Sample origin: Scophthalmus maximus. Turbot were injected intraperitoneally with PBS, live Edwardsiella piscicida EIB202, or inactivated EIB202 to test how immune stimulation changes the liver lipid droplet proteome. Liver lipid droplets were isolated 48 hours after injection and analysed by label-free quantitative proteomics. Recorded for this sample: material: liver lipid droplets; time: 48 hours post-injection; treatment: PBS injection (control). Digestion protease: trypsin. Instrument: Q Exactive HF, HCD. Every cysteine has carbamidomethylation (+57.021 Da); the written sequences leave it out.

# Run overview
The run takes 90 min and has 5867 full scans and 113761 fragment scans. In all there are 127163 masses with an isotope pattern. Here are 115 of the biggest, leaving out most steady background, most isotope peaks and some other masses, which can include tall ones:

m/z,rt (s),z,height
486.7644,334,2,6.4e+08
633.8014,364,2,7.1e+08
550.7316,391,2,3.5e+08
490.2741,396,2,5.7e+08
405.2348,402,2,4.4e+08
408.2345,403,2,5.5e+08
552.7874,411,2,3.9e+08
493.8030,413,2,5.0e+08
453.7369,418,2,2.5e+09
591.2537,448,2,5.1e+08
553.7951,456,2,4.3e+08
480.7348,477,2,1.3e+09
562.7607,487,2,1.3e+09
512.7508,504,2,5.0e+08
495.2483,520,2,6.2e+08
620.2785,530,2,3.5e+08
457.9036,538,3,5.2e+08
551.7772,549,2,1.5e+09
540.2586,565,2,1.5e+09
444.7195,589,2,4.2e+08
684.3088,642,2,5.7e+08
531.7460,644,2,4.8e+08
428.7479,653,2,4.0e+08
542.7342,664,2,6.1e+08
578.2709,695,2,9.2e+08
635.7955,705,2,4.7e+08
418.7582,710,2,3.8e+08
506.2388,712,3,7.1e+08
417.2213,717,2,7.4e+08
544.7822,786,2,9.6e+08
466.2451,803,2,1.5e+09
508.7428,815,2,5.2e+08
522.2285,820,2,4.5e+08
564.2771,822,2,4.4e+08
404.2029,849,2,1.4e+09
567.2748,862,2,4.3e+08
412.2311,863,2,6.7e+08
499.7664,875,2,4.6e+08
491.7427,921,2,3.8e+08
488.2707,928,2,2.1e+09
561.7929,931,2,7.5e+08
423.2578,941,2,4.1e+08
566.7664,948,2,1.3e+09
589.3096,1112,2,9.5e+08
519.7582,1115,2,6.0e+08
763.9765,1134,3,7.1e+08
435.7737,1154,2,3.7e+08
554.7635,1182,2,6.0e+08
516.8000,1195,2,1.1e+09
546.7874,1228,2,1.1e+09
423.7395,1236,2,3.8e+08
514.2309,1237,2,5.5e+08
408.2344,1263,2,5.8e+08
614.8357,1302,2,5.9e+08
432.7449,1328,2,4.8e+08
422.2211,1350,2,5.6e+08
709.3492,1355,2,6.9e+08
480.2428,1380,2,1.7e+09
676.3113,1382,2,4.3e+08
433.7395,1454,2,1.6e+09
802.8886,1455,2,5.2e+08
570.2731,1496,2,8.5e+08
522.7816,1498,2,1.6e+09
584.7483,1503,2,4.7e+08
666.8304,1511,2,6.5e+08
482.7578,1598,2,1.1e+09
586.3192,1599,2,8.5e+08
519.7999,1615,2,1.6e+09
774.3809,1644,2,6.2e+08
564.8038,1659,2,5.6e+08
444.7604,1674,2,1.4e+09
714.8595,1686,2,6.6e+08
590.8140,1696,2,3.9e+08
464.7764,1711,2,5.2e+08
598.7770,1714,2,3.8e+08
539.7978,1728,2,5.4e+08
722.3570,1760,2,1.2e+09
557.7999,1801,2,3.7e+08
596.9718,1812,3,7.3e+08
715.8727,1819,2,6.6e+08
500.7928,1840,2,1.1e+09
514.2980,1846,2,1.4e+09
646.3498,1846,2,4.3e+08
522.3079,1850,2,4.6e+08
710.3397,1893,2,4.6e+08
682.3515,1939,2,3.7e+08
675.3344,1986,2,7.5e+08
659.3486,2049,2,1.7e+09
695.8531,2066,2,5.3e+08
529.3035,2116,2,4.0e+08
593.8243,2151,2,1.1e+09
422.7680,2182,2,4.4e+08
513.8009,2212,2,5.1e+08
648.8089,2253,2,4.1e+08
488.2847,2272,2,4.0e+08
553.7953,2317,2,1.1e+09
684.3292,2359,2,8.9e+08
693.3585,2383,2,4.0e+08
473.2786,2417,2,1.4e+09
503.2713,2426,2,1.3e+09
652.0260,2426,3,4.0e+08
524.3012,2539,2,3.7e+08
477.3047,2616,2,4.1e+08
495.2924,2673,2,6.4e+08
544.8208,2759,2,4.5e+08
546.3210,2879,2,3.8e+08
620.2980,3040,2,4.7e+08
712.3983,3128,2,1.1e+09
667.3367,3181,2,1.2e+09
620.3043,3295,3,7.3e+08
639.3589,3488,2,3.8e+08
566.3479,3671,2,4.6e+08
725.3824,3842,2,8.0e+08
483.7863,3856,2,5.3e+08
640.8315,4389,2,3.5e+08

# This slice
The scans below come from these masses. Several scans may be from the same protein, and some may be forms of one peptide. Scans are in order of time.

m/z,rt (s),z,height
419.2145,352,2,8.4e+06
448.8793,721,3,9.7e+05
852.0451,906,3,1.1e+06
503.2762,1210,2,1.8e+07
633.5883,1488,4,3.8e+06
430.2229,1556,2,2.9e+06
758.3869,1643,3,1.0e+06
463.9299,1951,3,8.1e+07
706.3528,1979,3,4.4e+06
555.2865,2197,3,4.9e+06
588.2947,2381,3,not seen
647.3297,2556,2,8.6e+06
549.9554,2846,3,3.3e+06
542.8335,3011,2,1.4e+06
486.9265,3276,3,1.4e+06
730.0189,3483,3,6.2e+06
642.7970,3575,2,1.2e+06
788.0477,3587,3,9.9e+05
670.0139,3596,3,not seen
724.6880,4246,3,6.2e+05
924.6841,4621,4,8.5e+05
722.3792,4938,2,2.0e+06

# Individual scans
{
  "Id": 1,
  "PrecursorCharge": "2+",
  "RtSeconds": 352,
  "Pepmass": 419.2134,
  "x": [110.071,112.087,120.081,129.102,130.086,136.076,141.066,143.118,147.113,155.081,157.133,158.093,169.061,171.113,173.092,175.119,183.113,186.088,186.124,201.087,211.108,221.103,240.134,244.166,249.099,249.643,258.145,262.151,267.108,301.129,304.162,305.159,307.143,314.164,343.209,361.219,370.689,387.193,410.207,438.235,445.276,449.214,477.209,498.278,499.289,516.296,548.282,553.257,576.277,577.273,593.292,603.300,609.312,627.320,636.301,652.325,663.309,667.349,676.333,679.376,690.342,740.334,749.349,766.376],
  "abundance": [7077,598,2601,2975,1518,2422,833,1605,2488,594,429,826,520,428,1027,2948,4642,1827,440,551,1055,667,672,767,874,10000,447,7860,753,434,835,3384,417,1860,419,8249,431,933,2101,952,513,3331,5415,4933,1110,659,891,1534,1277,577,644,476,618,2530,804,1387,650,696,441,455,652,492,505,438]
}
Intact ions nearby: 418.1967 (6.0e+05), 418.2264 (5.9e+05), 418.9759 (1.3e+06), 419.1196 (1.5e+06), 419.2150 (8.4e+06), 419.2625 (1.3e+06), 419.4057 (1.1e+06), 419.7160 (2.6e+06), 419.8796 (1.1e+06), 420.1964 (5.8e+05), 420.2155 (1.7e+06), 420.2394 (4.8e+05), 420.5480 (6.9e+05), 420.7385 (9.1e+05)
Peak labels:
175.119 y1 +R
262.151 y2 +S
361.219 y3 +V
498.278 y4 +H
249.643 y4^2
627.320 y5 +E
314.164 y5^2
211.108 b2 +(-17.03)-QV
477.209 b4 +EH
576.277 b5 +V
663.309 b6 +S
158.093 y1-NH3
343.209 y3-H2O
609.312 y5-H2O
305.159 y5-H2O^2
183.113 a2
449.214 a4
548.282 a5
410.207 precursor-H2O^2
249.099 EH-H2O internal
267.108 EH internal
110.071 immonium H
112.087 immonium R-NH3
Putative peptide: (-17.03)-QVEHVSR - 0.80; another sequence or form - 0.20

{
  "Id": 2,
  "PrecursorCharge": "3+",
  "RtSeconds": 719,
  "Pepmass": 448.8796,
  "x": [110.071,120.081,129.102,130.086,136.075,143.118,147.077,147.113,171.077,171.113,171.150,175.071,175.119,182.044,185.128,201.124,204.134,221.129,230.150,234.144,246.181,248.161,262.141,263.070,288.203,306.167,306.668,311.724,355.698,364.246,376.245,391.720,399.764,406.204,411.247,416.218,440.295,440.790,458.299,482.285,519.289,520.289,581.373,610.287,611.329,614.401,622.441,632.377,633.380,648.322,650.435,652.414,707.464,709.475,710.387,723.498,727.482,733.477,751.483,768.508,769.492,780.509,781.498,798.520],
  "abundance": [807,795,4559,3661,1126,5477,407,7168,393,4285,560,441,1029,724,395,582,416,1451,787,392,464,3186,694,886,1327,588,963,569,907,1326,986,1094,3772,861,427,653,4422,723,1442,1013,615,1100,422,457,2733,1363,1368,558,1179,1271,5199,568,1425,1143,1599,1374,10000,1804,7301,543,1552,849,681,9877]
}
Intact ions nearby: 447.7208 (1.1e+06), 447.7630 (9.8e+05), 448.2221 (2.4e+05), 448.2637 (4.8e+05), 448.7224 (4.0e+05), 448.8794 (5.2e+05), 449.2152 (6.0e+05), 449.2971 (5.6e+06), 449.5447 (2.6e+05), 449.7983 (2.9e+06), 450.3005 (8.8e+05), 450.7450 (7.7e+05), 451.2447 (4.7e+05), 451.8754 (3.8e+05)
Peak labels:
175.119 y1 +R
411.247 y3 +HV
482.285 y4 +A
611.329 y5 +E
306.167 y5^2
710.387 y6 +V
355.698 y6^2
171.077 b2-CH4SO
110.071 immonium H
Putative peptide: M(+15.99)SADDVVEAHVR - 0.90

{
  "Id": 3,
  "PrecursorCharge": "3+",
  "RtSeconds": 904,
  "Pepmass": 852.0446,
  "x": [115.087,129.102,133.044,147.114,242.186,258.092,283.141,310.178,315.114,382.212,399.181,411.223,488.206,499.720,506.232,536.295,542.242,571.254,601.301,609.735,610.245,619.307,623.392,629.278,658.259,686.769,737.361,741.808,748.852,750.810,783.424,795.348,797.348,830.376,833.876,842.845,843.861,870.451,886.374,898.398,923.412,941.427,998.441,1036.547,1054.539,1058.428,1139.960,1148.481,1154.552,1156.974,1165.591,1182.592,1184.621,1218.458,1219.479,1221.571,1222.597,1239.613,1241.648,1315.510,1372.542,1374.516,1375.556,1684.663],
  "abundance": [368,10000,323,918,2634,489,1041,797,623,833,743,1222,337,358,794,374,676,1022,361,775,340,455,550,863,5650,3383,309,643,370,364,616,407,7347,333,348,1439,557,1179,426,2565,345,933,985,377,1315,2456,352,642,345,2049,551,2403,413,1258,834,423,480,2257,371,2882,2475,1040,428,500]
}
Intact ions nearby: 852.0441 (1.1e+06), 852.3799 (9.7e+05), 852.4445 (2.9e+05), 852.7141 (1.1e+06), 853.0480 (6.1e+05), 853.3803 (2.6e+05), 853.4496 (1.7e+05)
Peak labels:
147.114 y1 +K
310.178 y2 +Y
411.223 y3 +T
571.254 y4 +C
797.348 y6 +PE
399.181 y6^2
898.398 y7 +T
1058.428 y8 +C
1218.458 y9 +C
609.735 y9^2
1315.510 y10 +P
658.259 y10^2
1372.542 y11 +G
686.769 y11^2
750.810 y12^2 +Q
1684.663 y14 +PS
842.845 y14^2
1156.974 y20^2
242.186 b2 +LK
623.392 b6
783.424 b7 +C
870.451 b8 +S
1054.539 b10 +PS
1182.592 b11 +Q
1239.613 b12 +G
748.852 b14^2 +PC
129.102 y1-H2O
1222.597 b12-NH3
258.092 PC internal
283.141 PGQ internal
315.114 GPC internal
542.242 PGQVC internal
133.044 immonium C(cam)
Putative peptide: LKPGQVCSPSQGPCCTPECTYK - 0.99

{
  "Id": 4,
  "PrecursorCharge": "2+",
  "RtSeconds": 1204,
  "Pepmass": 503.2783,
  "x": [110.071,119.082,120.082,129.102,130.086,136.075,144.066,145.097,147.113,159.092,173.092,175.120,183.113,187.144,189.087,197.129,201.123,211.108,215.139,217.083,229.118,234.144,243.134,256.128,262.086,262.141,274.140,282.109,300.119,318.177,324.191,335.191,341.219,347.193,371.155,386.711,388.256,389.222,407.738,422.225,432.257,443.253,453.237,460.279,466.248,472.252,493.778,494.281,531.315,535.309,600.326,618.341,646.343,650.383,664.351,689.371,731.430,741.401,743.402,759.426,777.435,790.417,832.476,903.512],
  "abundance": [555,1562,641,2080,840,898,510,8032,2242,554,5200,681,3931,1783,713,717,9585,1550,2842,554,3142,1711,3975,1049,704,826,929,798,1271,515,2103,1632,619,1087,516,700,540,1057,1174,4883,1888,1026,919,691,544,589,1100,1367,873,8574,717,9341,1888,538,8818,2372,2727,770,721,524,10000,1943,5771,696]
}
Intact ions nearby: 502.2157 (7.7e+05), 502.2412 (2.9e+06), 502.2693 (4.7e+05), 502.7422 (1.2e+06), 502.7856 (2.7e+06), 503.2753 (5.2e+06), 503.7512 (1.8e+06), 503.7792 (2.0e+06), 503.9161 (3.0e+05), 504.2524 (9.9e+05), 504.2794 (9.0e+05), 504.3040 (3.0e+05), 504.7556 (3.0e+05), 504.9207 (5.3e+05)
Peak labels:
147.113 y1 +K
234.144 y2 +S
335.191 y3 +T
422.225 y4 +S
535.309 y5 +L
664.351 y6 +E
777.435 y7 +L
389.222 y7^2
229.118 b2 +EV
129.102 y1-H2O
130.086 y1-NH3
646.343 y6-H2O
759.426 y7-H2O
211.108 b2-H2O
324.191 b3-H2O
453.237 b4-H2O
201.123 a2
189.087 ST internal
215.139 LE-CO internal
243.134 LE internal
443.253 LELS internal
Putative peptide: EVLELSTSK - 0.99

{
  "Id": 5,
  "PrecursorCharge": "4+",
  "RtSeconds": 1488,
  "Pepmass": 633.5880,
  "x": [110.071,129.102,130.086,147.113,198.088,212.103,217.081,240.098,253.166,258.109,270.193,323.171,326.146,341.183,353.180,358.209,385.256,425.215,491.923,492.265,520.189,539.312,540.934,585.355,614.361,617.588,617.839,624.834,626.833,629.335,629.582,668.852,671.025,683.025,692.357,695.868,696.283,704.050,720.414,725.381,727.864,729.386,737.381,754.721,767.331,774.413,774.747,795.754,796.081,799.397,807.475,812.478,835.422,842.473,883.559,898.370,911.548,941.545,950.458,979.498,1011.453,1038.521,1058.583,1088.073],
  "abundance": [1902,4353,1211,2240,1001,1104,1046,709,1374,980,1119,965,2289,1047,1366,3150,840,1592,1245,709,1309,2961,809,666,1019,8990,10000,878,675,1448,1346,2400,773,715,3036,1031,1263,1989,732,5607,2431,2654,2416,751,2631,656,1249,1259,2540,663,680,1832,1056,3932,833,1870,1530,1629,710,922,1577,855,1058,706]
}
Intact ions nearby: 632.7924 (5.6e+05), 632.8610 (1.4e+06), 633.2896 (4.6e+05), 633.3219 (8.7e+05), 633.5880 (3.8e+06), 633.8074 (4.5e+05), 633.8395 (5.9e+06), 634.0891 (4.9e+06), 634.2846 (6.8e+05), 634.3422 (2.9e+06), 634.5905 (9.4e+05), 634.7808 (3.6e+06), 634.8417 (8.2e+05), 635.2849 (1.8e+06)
Peak labels:
147.113 y1 +K
358.209 y3 +PN
807.475 y8
539.312 y10^2 +NR
668.852 y13^2 +GSD
737.381 y14^2 +H
491.923 y14^3
540.934 y15^3 +M(+15.99)
754.721 y22^3
270.193 b2 +LR
585.355 b5 +PAF
812.478 b8 +LGG
911.548 b9 +V
1058.583 b10 +M(+15.99)
626.833 b12^2 +HG
727.864 b14^2 +SD
692.357 b20^3
725.381 b21^3 +V
795.754 b23^3 +PN
129.102 y1-H2O
130.086 y1-NH3
341.183 y3-NH3
1038.521 y20-H2O^2
253.166 b2-NH3
979.498 b19-H2O^2
617.588 precursor-CH4SO^4
629.335 precursor-NH3^4
212.103 PN internal
110.071 immonium H
617.839 precursor-CH4SO^4 M+1
629.582 precursor-NH3^4 M+1
Putative peptide: LRPAFLGGVM(+15.99)HGSDNRPPGVVPNK - 0.99

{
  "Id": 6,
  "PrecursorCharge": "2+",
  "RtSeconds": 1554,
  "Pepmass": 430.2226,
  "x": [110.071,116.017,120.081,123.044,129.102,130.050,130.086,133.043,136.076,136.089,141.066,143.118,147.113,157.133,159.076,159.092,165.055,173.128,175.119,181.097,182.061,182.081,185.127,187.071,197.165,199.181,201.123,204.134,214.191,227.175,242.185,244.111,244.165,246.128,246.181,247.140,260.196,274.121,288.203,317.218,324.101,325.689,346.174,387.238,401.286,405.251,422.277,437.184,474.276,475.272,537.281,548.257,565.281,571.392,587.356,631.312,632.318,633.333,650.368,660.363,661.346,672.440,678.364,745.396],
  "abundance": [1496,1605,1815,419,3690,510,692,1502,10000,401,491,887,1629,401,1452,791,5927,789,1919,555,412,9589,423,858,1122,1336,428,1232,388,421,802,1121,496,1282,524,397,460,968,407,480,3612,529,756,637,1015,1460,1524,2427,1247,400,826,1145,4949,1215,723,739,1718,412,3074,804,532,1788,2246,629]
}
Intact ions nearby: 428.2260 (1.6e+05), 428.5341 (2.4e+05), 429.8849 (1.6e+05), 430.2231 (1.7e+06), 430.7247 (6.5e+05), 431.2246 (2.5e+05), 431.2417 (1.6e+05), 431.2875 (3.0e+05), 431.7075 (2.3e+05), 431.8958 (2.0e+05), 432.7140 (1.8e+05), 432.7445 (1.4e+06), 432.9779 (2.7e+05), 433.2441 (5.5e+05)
Peak labels: no ion series assigned
Putative peptide: not identified

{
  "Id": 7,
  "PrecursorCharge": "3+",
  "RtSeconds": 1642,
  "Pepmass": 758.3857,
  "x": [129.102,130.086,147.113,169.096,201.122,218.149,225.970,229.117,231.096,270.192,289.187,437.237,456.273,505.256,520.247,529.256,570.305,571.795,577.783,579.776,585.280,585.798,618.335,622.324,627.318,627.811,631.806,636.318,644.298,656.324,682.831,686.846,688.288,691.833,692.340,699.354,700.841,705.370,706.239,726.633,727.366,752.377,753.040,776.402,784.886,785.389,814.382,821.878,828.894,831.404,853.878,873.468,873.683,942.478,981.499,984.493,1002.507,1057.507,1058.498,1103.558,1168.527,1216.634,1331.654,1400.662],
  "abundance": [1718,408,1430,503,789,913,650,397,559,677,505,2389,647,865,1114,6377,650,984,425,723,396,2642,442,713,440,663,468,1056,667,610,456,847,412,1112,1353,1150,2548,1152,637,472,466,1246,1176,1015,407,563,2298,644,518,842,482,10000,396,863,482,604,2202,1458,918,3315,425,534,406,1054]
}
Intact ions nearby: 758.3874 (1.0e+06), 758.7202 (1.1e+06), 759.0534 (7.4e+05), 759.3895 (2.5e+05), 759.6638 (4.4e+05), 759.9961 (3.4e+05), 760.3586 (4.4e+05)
Peak labels:
147.113 y1 +K
218.149 y2 +A
289.187 y3 +A
505.256 y5 +SE
618.335 y6 +L
705.370 y7 +S
776.402 y8 +A
873.468 y9 +P
437.237 y9^2
1002.507 y10 +E
1103.558 y11 +T
1216.634 y12 +I
1331.654 y13 +D
270.192 b2 +RI
456.273 b3 +W
570.305 b4 +N
699.354 b5 +E
814.382 b6 +D
942.478 b7 +K
1057.507 b8 +D
529.256 b8^2
585.798 b9^2 +I
636.318 b10^2 +T
1400.662 b11 +E
700.841 b11^2
784.886 b13^2 +PA
129.102 y1-H2O
130.086 y1-NH3
201.122 y2-NH3
984.493 y10-H2O
520.247 b8-H2O^2
627.318 b10-H2O^2
627.811 b10-NH3^2
691.833 b11-H2O^2
692.340 b11-NH3^2
752.377 precursor-H2O^3
169.096 PA internal
229.117 DI internal
231.096 TE internal
785.389 b13^2 M+1
Putative peptide: RIWNEDKDITEPASLSEAAK - 0.99

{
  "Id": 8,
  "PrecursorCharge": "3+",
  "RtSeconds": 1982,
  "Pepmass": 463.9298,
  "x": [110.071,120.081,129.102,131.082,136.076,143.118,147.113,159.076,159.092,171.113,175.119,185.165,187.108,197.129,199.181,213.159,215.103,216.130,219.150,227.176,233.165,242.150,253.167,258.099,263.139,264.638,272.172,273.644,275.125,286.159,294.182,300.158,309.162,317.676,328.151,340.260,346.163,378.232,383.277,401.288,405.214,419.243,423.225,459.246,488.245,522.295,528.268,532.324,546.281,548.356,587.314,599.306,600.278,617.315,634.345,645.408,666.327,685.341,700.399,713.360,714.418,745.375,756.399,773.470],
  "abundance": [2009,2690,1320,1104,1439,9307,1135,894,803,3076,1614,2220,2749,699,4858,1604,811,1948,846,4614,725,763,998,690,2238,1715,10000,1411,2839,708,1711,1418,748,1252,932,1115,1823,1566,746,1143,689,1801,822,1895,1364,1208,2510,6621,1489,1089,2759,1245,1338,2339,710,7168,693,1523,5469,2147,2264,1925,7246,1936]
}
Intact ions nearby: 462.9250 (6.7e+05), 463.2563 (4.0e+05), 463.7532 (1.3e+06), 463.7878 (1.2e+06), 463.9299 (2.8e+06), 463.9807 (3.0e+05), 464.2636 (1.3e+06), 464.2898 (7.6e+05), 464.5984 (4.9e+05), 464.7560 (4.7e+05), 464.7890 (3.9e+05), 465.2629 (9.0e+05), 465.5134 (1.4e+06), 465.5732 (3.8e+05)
Peak labels: no ion series assigned
Putative peptide: no peptide assigned

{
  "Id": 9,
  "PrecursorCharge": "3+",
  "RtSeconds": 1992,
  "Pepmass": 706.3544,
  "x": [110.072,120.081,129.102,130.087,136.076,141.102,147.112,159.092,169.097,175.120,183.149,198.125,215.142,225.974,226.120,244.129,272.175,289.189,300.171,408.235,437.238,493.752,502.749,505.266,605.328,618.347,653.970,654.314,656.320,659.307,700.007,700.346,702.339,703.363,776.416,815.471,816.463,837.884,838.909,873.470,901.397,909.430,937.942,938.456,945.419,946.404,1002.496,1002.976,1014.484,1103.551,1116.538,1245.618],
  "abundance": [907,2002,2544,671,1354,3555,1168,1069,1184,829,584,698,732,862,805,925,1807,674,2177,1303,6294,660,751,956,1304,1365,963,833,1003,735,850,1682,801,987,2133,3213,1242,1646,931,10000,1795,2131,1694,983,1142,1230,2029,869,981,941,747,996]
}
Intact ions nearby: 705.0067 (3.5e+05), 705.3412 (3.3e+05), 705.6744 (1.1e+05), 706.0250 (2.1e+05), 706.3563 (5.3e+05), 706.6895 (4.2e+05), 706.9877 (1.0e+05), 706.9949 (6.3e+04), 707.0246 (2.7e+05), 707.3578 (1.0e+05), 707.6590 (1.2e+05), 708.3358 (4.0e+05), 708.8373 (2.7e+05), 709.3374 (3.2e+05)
Relative to scan 7, the neutral mass is about 156.09 Da lighter. Shared peaks include that scan's y3, y5, y6, y8, y9, y9^2, y10 and y11. Shifted by that mass: scan 7's b3 to 300.171 (b2 here), b8 to 901.397 (b7 here).
Peak labels:
147.112 y1 +K
289.189 y3 +AA
505.266 y5 +SE
618.347 y6 +L
776.416 y8 +AS
873.470 y9 +P
437.238 y9^2
1002.496 y10 +E
1103.551 y11 +T
909.430 y17^2
300.171 b2 +IW
901.397 b7
1014.484 b8 +I
129.102 y1-H2O
130.087 y1-NH3
244.129 y5-H2O^2
272.175 a2
700.346 precursor-H2O^3
141.102 PA-CO internal
169.097 PA internal
159.092 immonium W
Putative peptide: IWNEDKDITEPASLSEAAK - 0.99

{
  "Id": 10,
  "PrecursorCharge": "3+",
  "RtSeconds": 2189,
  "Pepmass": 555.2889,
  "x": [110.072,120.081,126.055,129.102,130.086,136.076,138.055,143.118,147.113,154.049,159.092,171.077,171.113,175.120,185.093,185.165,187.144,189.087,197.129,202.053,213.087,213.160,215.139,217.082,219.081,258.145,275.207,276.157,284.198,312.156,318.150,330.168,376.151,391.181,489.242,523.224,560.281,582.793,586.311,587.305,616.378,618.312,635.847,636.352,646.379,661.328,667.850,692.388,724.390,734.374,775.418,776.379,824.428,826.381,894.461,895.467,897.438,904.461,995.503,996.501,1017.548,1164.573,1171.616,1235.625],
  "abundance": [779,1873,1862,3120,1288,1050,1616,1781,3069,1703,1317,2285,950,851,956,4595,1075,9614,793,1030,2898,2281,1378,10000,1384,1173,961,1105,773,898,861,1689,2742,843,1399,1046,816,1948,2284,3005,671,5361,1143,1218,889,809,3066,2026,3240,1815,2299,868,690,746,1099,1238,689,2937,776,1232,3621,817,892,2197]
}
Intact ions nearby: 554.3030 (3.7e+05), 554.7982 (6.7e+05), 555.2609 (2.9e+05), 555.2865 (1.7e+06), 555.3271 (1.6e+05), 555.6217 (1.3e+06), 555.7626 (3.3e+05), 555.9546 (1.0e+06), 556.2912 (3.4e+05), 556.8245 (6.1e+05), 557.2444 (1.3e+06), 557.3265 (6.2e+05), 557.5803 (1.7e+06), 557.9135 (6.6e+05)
Peak labels:
147.113 y1 +K
275.207 y2 +K
646.379 y5 +EEL
775.418 y6 +E
904.461 y7 +E
1017.548 y8 +L
1164.573 y9 +M(+15.99)
582.793 y9^2
1235.625 y10 +A
618.312 y10^2
667.850 y11^2 +V
724.390 y12^2 +L
217.082 b2 +SE
330.168 b3 +L
129.102 y1-H2O
130.086 y1-NH3
1171.616 y10-CH4SO
586.311 y10-CH4SO^2
635.847 y11-CH4SO^2
692.388 y12-CH4SO^2
312.156 b3-H2O
189.087 a2
143.118 VA-CO internal
171.113 VA internal
185.165 LV-CO internal
213.160 LV internal
219.081 AM(+15.99) internal
284.198 LVA internal
318.150 VAM(+15.99) internal
636.352 y11-CH4SO^2 M+1
Putative peptide: SELVAM(+15.99)LEEEELKK - 0.99

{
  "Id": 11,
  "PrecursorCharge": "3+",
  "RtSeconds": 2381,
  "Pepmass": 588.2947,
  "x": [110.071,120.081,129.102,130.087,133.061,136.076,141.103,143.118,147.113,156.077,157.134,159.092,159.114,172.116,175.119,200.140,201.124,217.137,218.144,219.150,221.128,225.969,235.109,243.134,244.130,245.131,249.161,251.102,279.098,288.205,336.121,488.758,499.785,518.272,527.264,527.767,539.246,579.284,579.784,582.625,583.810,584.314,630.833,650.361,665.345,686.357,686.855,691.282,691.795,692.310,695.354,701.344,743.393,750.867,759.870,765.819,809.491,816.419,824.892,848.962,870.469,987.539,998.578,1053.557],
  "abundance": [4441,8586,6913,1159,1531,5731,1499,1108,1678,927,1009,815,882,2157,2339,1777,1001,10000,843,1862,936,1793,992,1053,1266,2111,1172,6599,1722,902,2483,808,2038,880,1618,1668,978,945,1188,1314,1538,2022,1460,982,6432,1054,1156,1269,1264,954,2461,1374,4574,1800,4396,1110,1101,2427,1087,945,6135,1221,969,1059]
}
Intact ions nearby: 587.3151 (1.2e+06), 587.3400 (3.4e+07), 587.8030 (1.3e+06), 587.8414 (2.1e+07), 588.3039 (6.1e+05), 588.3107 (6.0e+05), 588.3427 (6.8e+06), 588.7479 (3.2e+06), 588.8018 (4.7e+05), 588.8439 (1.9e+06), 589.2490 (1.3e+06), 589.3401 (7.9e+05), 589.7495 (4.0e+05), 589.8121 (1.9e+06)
Peak labels: no ion series assigned
Putative peptide: unidentified

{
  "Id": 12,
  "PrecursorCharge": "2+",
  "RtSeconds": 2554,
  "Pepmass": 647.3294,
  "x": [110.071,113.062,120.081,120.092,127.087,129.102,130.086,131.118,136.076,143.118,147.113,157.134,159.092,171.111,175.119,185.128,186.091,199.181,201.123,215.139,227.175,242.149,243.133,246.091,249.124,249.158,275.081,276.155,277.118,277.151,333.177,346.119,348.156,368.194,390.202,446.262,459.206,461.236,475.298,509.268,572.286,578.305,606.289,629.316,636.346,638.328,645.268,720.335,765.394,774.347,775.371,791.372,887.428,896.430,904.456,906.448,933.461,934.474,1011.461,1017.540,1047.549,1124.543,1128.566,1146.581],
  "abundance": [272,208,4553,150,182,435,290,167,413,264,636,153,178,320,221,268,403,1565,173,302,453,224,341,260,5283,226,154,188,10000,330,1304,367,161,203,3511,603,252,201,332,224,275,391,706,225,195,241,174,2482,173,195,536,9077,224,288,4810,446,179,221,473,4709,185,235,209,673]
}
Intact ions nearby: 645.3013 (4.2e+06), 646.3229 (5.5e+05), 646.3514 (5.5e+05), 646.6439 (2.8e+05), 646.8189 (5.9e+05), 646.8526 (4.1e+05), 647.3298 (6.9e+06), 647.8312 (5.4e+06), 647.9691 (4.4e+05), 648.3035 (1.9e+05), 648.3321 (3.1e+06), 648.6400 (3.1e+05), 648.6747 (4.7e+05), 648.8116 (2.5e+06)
Peak labels:
147.113 y1 +K
276.155 y2 +E
333.177 y3 +G
446.262 y4 +I
606.289 y5 +C
720.335 y6 +N
791.372 y7 +A
904.456 y8 +I
1017.540 y9 +L
1146.581 y10 +E
277.118 b2 +FE
390.202 b3 +L
129.102 y1-H2O
130.086 y1-NH3
774.347 y7-NH3
887.428 y8-NH3
1128.566 y10-H2O
249.124 a2
638.328 precursor-H2O^2
143.118 IG-CO internal
157.134 IA-CO internal
171.111 IG internal
185.128 IA internal
199.181 LI-CO internal
215.139 EL-CO internal
227.175 LI internal
243.133 EL internal
275.081 NC internal
346.119 ANC internal
120.081 immonium F
Putative peptide: FELIANCIGEK - 0.99

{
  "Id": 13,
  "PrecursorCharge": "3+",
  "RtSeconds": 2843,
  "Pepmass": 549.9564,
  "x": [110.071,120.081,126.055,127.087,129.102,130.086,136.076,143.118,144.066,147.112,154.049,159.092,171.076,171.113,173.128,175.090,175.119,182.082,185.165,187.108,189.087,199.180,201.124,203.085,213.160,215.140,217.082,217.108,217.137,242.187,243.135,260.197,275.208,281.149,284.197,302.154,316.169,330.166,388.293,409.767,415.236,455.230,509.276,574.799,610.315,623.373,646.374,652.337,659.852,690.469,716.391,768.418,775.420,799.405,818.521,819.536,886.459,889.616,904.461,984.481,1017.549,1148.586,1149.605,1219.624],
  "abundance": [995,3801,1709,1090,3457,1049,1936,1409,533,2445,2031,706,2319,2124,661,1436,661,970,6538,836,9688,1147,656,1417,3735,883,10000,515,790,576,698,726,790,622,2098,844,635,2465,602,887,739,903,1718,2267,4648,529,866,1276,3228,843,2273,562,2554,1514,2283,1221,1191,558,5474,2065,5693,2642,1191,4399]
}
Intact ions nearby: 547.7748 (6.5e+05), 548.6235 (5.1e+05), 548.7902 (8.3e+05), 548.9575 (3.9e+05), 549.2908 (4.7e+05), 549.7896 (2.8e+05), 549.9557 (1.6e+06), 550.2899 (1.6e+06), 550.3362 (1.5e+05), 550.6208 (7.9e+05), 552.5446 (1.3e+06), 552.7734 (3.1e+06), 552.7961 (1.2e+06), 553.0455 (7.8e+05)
Against scan 10, the neutral mass is about 16.00 Da lighter. The peaks in common include that scan's b2, b3, y1, y2, y5, y6, y7 and y8. Moved by the same mass, divided by the ion's charge: that scan's y9 to 1148.586, y9^2 to 574.799, y10 to 1219.624, y10^2 to 610.315, y11^2 to 659.852.
Peak labels:
147.112 y1 +K
275.208 y2 +K
388.293 y3 +L
646.374 y5 +EE
775.420 y6 +E
904.461 y7 +E
1017.549 y8 +L
509.276 y8^2
1148.586 y9 +M
574.799 y9^2
1219.624 y10 +A
610.315 y10^2
659.852 y11^2 +V
716.391 y12^2 +L
217.082 b2 +SE
330.166 b3 +L
129.102 y1-H2O
130.086 y1-NH3
886.459 y7-H2O
984.481 b9-H2O
189.087 a2
143.118 VA-CO internal
171.113 VA internal
175.090 AM-CO internal
185.165 LV-CO internal
203.085 AM internal
213.160 LV internal
215.140 EL-CO internal
242.187 LK internal
243.135 EL internal
284.197 LVA internal
302.154 VAM internal
316.169 AML internal
415.236 LVAM internal
Putative peptide: SELVAMLEEEELKK - 0.99

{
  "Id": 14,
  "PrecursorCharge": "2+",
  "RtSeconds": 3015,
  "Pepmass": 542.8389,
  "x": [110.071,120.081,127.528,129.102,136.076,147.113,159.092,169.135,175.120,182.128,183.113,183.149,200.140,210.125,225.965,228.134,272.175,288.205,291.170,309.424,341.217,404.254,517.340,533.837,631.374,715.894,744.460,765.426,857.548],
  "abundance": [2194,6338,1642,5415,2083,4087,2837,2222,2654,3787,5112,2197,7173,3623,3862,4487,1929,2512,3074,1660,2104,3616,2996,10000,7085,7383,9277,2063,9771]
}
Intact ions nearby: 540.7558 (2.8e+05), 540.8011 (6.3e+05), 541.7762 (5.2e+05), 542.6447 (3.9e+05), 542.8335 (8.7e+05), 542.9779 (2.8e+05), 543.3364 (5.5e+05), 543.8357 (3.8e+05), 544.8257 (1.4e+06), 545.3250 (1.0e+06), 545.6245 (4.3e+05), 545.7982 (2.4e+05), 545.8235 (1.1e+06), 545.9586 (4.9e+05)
Peak labels:
147.113 y1 +K
291.170 y3 +GS
404.254 y4 +L
517.340 y5 +L
631.374 y6 +N
744.460 y7 +I
857.548 y8 +I
228.134 b2 +QV
341.217 b3 +I
129.102 y1-H2O
210.125 b2-H2O
200.140 a2
533.837 precursor-H2O^2
Putative peptide: QVIINLLGSK - 0.99

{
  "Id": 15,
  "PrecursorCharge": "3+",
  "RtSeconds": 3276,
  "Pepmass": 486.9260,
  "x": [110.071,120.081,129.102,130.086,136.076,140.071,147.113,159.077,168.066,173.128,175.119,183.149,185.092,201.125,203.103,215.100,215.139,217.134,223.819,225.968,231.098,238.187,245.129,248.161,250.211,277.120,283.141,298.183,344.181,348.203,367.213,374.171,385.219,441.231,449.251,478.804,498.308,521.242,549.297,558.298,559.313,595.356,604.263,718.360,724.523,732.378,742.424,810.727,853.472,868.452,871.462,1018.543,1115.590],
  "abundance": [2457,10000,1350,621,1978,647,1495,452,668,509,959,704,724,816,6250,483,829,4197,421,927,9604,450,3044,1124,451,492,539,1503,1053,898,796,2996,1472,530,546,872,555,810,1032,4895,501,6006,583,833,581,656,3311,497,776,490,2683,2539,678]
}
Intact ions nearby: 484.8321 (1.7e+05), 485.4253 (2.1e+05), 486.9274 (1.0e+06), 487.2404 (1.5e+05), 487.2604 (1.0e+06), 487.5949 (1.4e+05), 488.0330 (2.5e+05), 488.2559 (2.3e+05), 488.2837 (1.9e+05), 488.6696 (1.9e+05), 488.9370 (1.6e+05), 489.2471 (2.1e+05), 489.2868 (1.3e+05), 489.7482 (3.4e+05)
Peak labels:
147.113 y1 +K
248.161 y2 +T
385.219 y3 +H
498.308 y4 +L
595.356 y5 +P
298.183 y5^2
742.424 y6 +F
871.462 y7 +E
1018.543 y8 +F
1115.590 y9 +P
558.298 y9^2
231.098 b2 +TE
344.181 b3 +I
441.231 b4 +P
129.102 y1-H2O
130.086 y1-NH3
367.213 y3-H2O
549.297 y9-H2O^2
203.103 a2
217.134 PF-CO internal
245.129 PF internal
277.120 FE internal
348.203 PLH internal
374.171 PFE internal
449.251 PLHT internal
521.242 PFEF internal
110.071 immonium H
120.081 immonium F
Putative peptide: TEIPFEFPLHTK - 0.99

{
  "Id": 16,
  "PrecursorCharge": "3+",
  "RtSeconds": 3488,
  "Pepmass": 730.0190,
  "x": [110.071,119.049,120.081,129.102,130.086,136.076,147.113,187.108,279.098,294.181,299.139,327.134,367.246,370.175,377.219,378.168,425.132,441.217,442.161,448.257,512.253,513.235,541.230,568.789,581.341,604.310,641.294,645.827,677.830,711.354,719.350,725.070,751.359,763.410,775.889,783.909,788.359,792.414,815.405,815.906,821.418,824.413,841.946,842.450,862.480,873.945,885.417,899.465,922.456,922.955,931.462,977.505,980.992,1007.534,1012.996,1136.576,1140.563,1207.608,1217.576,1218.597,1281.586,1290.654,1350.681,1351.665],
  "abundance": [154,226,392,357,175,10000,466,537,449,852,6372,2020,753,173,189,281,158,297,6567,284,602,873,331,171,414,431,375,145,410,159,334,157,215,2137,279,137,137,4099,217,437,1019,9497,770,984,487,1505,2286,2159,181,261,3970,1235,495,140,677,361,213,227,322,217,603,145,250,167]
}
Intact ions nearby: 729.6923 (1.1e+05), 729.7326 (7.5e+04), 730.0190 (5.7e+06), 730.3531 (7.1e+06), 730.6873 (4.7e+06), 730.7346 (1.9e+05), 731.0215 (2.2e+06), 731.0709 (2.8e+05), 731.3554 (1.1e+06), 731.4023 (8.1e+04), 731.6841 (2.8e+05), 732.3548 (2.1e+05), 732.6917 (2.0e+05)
Peak labels:
147.113 y1 +K
294.181 y2 +F
441.217 y3 +M(+15.99)
512.253 y4 +A
641.294 y5 +E
788.359 y6 +F
885.417 y7 +P
1281.586 y11
719.350 y12^2 +R
775.889 y13^2 +L
824.413 y14^2 +P
873.945 y15^2 +V
931.462 y16^2 +D
1012.996 y17^2 +Y
327.134 b2 +YY
442.161 b3 +D
541.230 b4 +V
751.359 b6 +PL
129.102 y1-H2O
130.086 y1-NH3
377.219 y3-CH4SO
448.257 y4-CH4SO
821.418 y7-CH4SO
1217.576 y11-CH4SO
792.414 y14-CH4SO^2
815.405 y14-H2O^2
815.906 y14-NH3^2
841.946 y15-CH4SO^2
899.465 y16-CH4SO^2
922.456 y16-H2O^2
922.955 y16-NH3^2
980.992 y17-CH4SO^2
299.139 a2
513.235 a4
279.098 YD internal
367.246 PLR internal
378.168 YDV internal
120.081 immonium F
136.076 immonium Y
842.450 y15-CH4SO^2 M+1
Putative peptide: YYDVPLRPPSDPFEAM(+15.99)FK - 0.99

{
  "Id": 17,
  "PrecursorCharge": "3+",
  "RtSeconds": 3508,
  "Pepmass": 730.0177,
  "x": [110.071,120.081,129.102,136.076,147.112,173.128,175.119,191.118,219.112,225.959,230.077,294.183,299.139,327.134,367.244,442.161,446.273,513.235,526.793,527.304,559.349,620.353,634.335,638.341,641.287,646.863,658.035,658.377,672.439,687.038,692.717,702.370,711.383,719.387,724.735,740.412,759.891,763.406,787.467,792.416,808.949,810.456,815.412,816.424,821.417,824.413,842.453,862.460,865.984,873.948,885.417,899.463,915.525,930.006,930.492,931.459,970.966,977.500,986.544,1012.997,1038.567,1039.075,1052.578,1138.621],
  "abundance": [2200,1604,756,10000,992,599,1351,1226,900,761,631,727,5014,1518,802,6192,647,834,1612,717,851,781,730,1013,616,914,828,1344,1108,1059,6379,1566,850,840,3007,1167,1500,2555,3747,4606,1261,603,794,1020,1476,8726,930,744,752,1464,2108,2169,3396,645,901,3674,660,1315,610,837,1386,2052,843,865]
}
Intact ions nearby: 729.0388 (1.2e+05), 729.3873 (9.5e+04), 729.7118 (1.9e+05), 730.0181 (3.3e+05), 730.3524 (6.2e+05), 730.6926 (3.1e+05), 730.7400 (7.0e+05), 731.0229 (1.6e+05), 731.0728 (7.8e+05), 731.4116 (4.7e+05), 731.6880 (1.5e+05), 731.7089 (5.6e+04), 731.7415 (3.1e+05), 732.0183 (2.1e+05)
The same precursor as scan 16 and at about the same time. The peaks in common include that scan's b3, y1, y2, y7, y14^2, y15^2, y16^2 and y17^2.
Peak labels:
147.112 y1 +K
294.183 y2 +F
885.417 y7
824.413 y14^2
873.948 y15^2 +V
931.459 y16^2 +D
1012.997 y17^2 +Y
327.134 b2 +YY
442.161 b3 +D
129.102 y1-H2O
821.417 y7-CH4SO
792.416 y14-CH4SO^2
815.412 y14-H2O^2
899.463 y16-CH4SO^2
299.139 a2
367.244 PLR internal
120.081 immonium F
136.076 immonium Y
Putative peptide: YYDVPLRPPSDPFEAM(+15.99)FK - 0.90

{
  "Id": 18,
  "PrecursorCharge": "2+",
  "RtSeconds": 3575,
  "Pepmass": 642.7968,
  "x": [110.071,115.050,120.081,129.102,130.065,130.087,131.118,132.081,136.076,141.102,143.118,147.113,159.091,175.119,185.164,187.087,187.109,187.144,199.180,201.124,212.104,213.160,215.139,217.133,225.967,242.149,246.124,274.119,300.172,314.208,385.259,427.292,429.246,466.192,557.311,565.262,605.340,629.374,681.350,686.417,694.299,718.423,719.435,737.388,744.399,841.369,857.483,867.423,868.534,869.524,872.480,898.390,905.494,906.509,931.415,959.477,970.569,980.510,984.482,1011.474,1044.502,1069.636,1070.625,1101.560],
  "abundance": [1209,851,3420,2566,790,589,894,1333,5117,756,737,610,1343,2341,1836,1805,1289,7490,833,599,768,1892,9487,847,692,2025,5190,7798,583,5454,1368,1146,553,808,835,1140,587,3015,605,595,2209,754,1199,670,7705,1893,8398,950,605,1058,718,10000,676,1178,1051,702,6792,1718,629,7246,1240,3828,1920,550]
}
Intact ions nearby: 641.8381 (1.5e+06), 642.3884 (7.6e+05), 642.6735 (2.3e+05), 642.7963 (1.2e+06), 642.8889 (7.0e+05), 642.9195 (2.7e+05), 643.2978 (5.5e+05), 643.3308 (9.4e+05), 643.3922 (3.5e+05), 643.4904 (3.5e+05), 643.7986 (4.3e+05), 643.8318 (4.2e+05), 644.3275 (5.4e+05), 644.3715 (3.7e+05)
Peak labels:
175.119 y1 +R
466.192 y3 +MC
565.262 y4 +V
694.299 y5 +E
841.369 y6 +F
898.390 y7 +G
1011.474 y8 +L
274.119 b2 +SW
246.124 a2
120.081 immonium F
159.091 immonium W
Putative peptide: SWLGFEVMCR - 0.99

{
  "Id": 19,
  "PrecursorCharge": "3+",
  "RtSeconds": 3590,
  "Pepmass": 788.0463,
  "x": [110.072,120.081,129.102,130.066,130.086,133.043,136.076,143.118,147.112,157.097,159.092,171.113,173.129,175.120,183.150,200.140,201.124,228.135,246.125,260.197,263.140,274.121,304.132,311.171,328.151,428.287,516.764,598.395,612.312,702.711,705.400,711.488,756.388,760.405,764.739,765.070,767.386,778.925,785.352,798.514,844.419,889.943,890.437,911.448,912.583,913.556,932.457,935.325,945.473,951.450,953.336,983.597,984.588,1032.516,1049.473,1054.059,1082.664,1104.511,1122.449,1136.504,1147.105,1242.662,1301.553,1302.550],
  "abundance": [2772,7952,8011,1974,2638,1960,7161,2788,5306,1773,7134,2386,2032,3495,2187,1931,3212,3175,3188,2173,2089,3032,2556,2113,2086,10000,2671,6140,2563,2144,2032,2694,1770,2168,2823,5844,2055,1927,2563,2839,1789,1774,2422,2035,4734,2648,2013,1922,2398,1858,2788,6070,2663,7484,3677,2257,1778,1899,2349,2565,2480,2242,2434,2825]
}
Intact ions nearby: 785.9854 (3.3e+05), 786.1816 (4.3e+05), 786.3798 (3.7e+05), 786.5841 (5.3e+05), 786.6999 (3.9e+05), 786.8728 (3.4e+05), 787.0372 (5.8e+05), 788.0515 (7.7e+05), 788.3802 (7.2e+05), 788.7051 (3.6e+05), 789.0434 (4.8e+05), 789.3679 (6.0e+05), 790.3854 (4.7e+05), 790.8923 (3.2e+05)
Peak labels:
147.112 y1 +K
260.197 y2 +L
428.287 y4 +PA
598.395 y6 +GL
711.488 y7 +L
798.514 y8 +S
983.597 y10 +AN
1082.664 y11 +V
705.400 y14^2 +PTE
953.336 b8
129.102 y1-H2O
130.086 y1-NH3
935.325 b8-H2O
328.151 PTE internal
Putative peptide: QDM(+15.99)DQAM(+15.99)TPTEVANSLGLPALK - 0.90

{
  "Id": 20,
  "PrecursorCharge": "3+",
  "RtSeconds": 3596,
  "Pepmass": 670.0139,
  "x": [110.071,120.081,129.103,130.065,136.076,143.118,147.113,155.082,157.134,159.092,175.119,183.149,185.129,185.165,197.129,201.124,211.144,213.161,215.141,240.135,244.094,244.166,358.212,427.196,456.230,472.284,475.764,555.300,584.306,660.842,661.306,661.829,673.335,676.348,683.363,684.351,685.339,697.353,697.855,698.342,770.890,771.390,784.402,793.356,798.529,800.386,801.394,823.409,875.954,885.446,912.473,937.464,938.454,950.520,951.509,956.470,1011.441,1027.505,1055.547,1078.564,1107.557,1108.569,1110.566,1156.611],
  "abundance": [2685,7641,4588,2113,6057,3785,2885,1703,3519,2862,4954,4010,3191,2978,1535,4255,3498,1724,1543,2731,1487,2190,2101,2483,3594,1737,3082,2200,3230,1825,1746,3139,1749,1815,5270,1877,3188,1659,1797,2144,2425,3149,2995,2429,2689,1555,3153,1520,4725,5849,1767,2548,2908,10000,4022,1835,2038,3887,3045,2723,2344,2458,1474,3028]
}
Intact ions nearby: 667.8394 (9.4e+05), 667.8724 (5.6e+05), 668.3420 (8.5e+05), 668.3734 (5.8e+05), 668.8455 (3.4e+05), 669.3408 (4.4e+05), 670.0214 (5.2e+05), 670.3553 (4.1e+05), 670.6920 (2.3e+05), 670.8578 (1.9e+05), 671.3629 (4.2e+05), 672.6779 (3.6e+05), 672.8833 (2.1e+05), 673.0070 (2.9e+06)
Peak labels:
175.119 y1 +R
456.230 y4 +GSH
555.300 y5 +V
683.363 y6 +Q
950.520 y9 +PGI
475.764 y9^2
1078.564 y10 +Q
697.353 y12^2 +WE
770.890 y13^2 +F
875.954 y15^2 +PL
584.306 y15^3
240.135 b3-H2O
912.473 b8-H2O
358.212 PLF internal
673.335 PLFWE internal
801.394 PLFWEQ internal
110.071 immonium H
120.081 immonium F
159.092 immonium W
697.855 y12^2 M+1
771.390 y13^2 M+1
Putative peptide: GSIPLFWEQPGIQVGSHR - 0.90

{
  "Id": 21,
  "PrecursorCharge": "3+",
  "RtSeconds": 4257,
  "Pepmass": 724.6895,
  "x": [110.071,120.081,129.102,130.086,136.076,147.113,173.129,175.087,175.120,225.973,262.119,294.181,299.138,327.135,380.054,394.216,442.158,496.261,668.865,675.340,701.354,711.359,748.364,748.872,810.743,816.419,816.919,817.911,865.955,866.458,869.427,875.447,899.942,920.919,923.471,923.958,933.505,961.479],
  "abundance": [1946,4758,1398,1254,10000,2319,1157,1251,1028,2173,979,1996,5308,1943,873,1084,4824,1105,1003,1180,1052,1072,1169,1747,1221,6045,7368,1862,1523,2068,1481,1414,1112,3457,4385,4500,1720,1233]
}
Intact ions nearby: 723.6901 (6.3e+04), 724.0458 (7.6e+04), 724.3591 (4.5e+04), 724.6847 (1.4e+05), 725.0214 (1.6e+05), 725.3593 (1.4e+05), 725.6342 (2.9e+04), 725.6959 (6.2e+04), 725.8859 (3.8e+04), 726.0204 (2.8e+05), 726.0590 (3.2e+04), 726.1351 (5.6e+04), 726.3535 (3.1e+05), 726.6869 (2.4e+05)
Relative to scan 17, this peptide measures about 15.98 Da lighter. Recurring here: that scan's b2, b3, y1 and y2. Moved by the same mass, divided by the ion's charge: that scan's y7 to 869.427, y14^2 to 816.419, y15^2 to 865.955, y16^2 to 923.471.
Peak labels:
147.113 y1 +K
294.181 y2 +F
496.261 y4 +AM
869.427 y7 +PFE
711.359 y12^2
816.419 y14^2 +PL
865.955 y15^2 +V
923.471 y16^2 +D
327.135 b2 +YY
442.158 b3 +D
129.102 y1-H2O
130.086 y1-NH3
299.138 a2
120.081 immonium F
136.076 immonium Y
816.919 y14^2 M+1
866.458 y15^2 M+1
Putative peptide: YYDVPLRPPSDPFEAMFK - 0.90

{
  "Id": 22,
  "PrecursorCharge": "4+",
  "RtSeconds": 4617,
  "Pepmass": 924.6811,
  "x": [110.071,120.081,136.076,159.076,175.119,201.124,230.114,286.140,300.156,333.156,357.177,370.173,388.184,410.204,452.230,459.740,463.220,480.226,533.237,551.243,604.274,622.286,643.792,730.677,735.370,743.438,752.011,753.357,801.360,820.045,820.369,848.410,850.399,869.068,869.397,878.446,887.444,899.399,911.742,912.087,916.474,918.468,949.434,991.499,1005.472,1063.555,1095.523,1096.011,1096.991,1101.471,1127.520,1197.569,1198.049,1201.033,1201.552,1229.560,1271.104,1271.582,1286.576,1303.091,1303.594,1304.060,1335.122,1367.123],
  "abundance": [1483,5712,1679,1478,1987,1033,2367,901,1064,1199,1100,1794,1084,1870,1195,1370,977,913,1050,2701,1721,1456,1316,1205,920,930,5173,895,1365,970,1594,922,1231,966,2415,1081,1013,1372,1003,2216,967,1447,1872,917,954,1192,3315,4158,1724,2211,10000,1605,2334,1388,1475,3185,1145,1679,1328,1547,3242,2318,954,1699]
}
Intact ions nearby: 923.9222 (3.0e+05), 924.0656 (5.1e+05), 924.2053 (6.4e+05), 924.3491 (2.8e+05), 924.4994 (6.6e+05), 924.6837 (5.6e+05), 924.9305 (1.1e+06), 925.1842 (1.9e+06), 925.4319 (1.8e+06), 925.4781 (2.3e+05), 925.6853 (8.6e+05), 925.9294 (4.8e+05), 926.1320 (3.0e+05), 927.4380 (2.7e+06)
Peak labels:
175.119 y1 +R
1101.471 y9
1229.560 y10 +K
1286.576 y11 +G
643.792 y11^2
899.399 y15^2
1005.472 y17^2 +LV
1127.520 y19^2 +PM(+15.99)
752.011 y19^3
1201.033 y20^2 +F
820.045 y21^3 +G
1303.091 y22^2 +F
869.068 y22^3
1367.123 y24^2 +GA
911.742 y24^3
949.434 y25^3 +L
159.076 b2 +SA
388.184 b4 +TQ
551.243 b5 +Y
622.286 b6 +A
735.370 b7 +L
850.399 b8 +D
1335.122 y24-CH4SO^2
370.173 b4-H2O
533.237 b5-H2O
604.274 b6-H2O
230.114 TQ internal
286.140 DLG internal
300.156 ALD internal
333.156 GAFG internal
357.177 DLGA internal
463.220 YALD internal
110.071 immonium H
120.081 immonium F
136.076 immonium Y
869.397 y22^3 M+1
1303.594 y22^2 M+1
Putative peptide: SATQYALDLGAFGFPM(+15.99)LVCHVDGKPEM(+15.99)FFGSDR - 0.99

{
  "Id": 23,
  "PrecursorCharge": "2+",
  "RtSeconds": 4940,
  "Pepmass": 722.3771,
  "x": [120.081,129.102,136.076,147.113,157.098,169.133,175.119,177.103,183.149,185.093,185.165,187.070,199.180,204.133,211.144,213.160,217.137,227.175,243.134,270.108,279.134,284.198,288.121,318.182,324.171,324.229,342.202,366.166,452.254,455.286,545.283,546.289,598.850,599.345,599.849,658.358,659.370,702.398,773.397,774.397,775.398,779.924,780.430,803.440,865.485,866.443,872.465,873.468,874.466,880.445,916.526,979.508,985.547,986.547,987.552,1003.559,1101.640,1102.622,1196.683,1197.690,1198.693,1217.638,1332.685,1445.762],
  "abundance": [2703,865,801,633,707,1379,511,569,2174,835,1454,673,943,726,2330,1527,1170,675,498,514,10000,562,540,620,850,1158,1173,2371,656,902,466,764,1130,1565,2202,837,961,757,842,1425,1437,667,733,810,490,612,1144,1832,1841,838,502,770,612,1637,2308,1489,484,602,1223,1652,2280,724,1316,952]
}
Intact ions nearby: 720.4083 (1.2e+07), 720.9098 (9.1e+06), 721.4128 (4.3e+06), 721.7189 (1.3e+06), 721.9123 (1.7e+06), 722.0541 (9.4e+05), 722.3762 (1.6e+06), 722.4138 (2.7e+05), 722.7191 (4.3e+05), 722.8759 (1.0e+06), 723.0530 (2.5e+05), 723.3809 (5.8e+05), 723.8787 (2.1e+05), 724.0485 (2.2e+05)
Peak labels:
279.134 y2 +PY
366.166 y3 +S
213.160 b2 +VI
342.202 b3 +E
455.286 b4 +L
880.445 b7 +FYD
979.508 b8 +V
546.289 y5-H2O
185.165 a2
120.081 immonium F
136.076 immonium Y
Putative peptide: VIELFYDVVSPY - 0.99

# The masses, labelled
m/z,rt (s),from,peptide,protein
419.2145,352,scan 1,(-17.03)-QVEHVSR (uncertain),"Glutathione S-transferase kappa (A0A8D3AKB9), if the peptide is right"
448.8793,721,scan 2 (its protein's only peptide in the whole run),M(+15.99)SADDVVEAHVR,AFMID (rests on one peptide)
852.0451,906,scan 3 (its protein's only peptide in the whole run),LKPGQVCSPSQGPCCTPECTYK,Disintegrin and metalloproteinase domain-containing protein 10 (A0A8D3CCL9) (rests on one peptide)
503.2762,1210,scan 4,EVLELSTSK,Glutathione S-transferase kappa (A0A8D3AKB9)
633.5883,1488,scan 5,LRPAFLGGVM(+15.99)HGSDNRPPGVVPNK,Glutathione S-transferase kappa (A0A8D3AKB9)
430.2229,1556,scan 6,unknown,-
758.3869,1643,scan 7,RIWNEDKDITEPASLSEAAK,Glutathione S-transferase kappa (A0A8D3AKB9)
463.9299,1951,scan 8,unknown,-
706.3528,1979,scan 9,IWNEDKDITEPASLSEAAK,Glutathione S-transferase kappa (A0A8D3AKB9)
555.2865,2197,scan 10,SELVAM(+15.99)LEEEELKK,arl1
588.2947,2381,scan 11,unknown,-
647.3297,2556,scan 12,FELIANCIGEK,Glutathione S-transferase kappa (A0A8D3AKB9)
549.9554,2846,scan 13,SELVAMLEEEELKK,arl1
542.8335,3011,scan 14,QVIINLLGSK,Synaptojanin-1 (A0A2U9B7B2)
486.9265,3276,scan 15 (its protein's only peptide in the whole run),TEIPFEFPLHTK,vps26c (rests on one peptide)
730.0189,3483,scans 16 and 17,YYDVPLRPPSDPFEAM(+15.99)FK,Glutathione S-transferase kappa (A0A8D3AKB9)
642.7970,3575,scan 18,SWLGFEVMCR,Glutathione S-transferase kappa (A0A8D3AKB9)
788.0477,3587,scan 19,QDM(+15.99)DQAM(+15.99)TPTEVANSLGLPALK,arl1
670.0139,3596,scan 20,GSIPLFWEQPGIQVGSHR,Synaptojanin-1 (A0A2U9B7B2)
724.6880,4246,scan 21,YYDVPLRPPSDPFEAMFK,Glutathione S-transferase kappa (A0A8D3AKB9)
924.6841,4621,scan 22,SATQYALDLGAFGFPM(+15.99)LVCHVDGKPEM(+15.99)FFGSDR,Glutathione S-transferase kappa (A0A8D3AKB9)
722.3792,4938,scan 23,VIELFYDVVSPY,Glutathione S-transferase kappa (A0A8D3AKB9)

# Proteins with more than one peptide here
- Scans 4, 5, 7, 9, 12, 16, 17, 18, 21, 22 and 23: 9 peptides of Glutathione S-transferase kappa (LOC118315502, A0A8D3AKB9). These scans cover residues 6-27, 38-61, 75-92, 126-145, 156-164 and 172-215 of its 228 residues. Scan 1 may belong here too.
- Scans 10, 13 and 19: 2 peptides of ADP-ribosylation factor-like protein 1 (arl1, A0A2U9B1S5). These scans cover residues 105-118 and 128-149 of its 181 residues.
- Scans 14 and 20: 2 peptides of Synaptojanin-1 (SMAX5B_012377, A0A2U9B7B2). These scans cover residues 251-268 and 296-305 of its 1553 residues.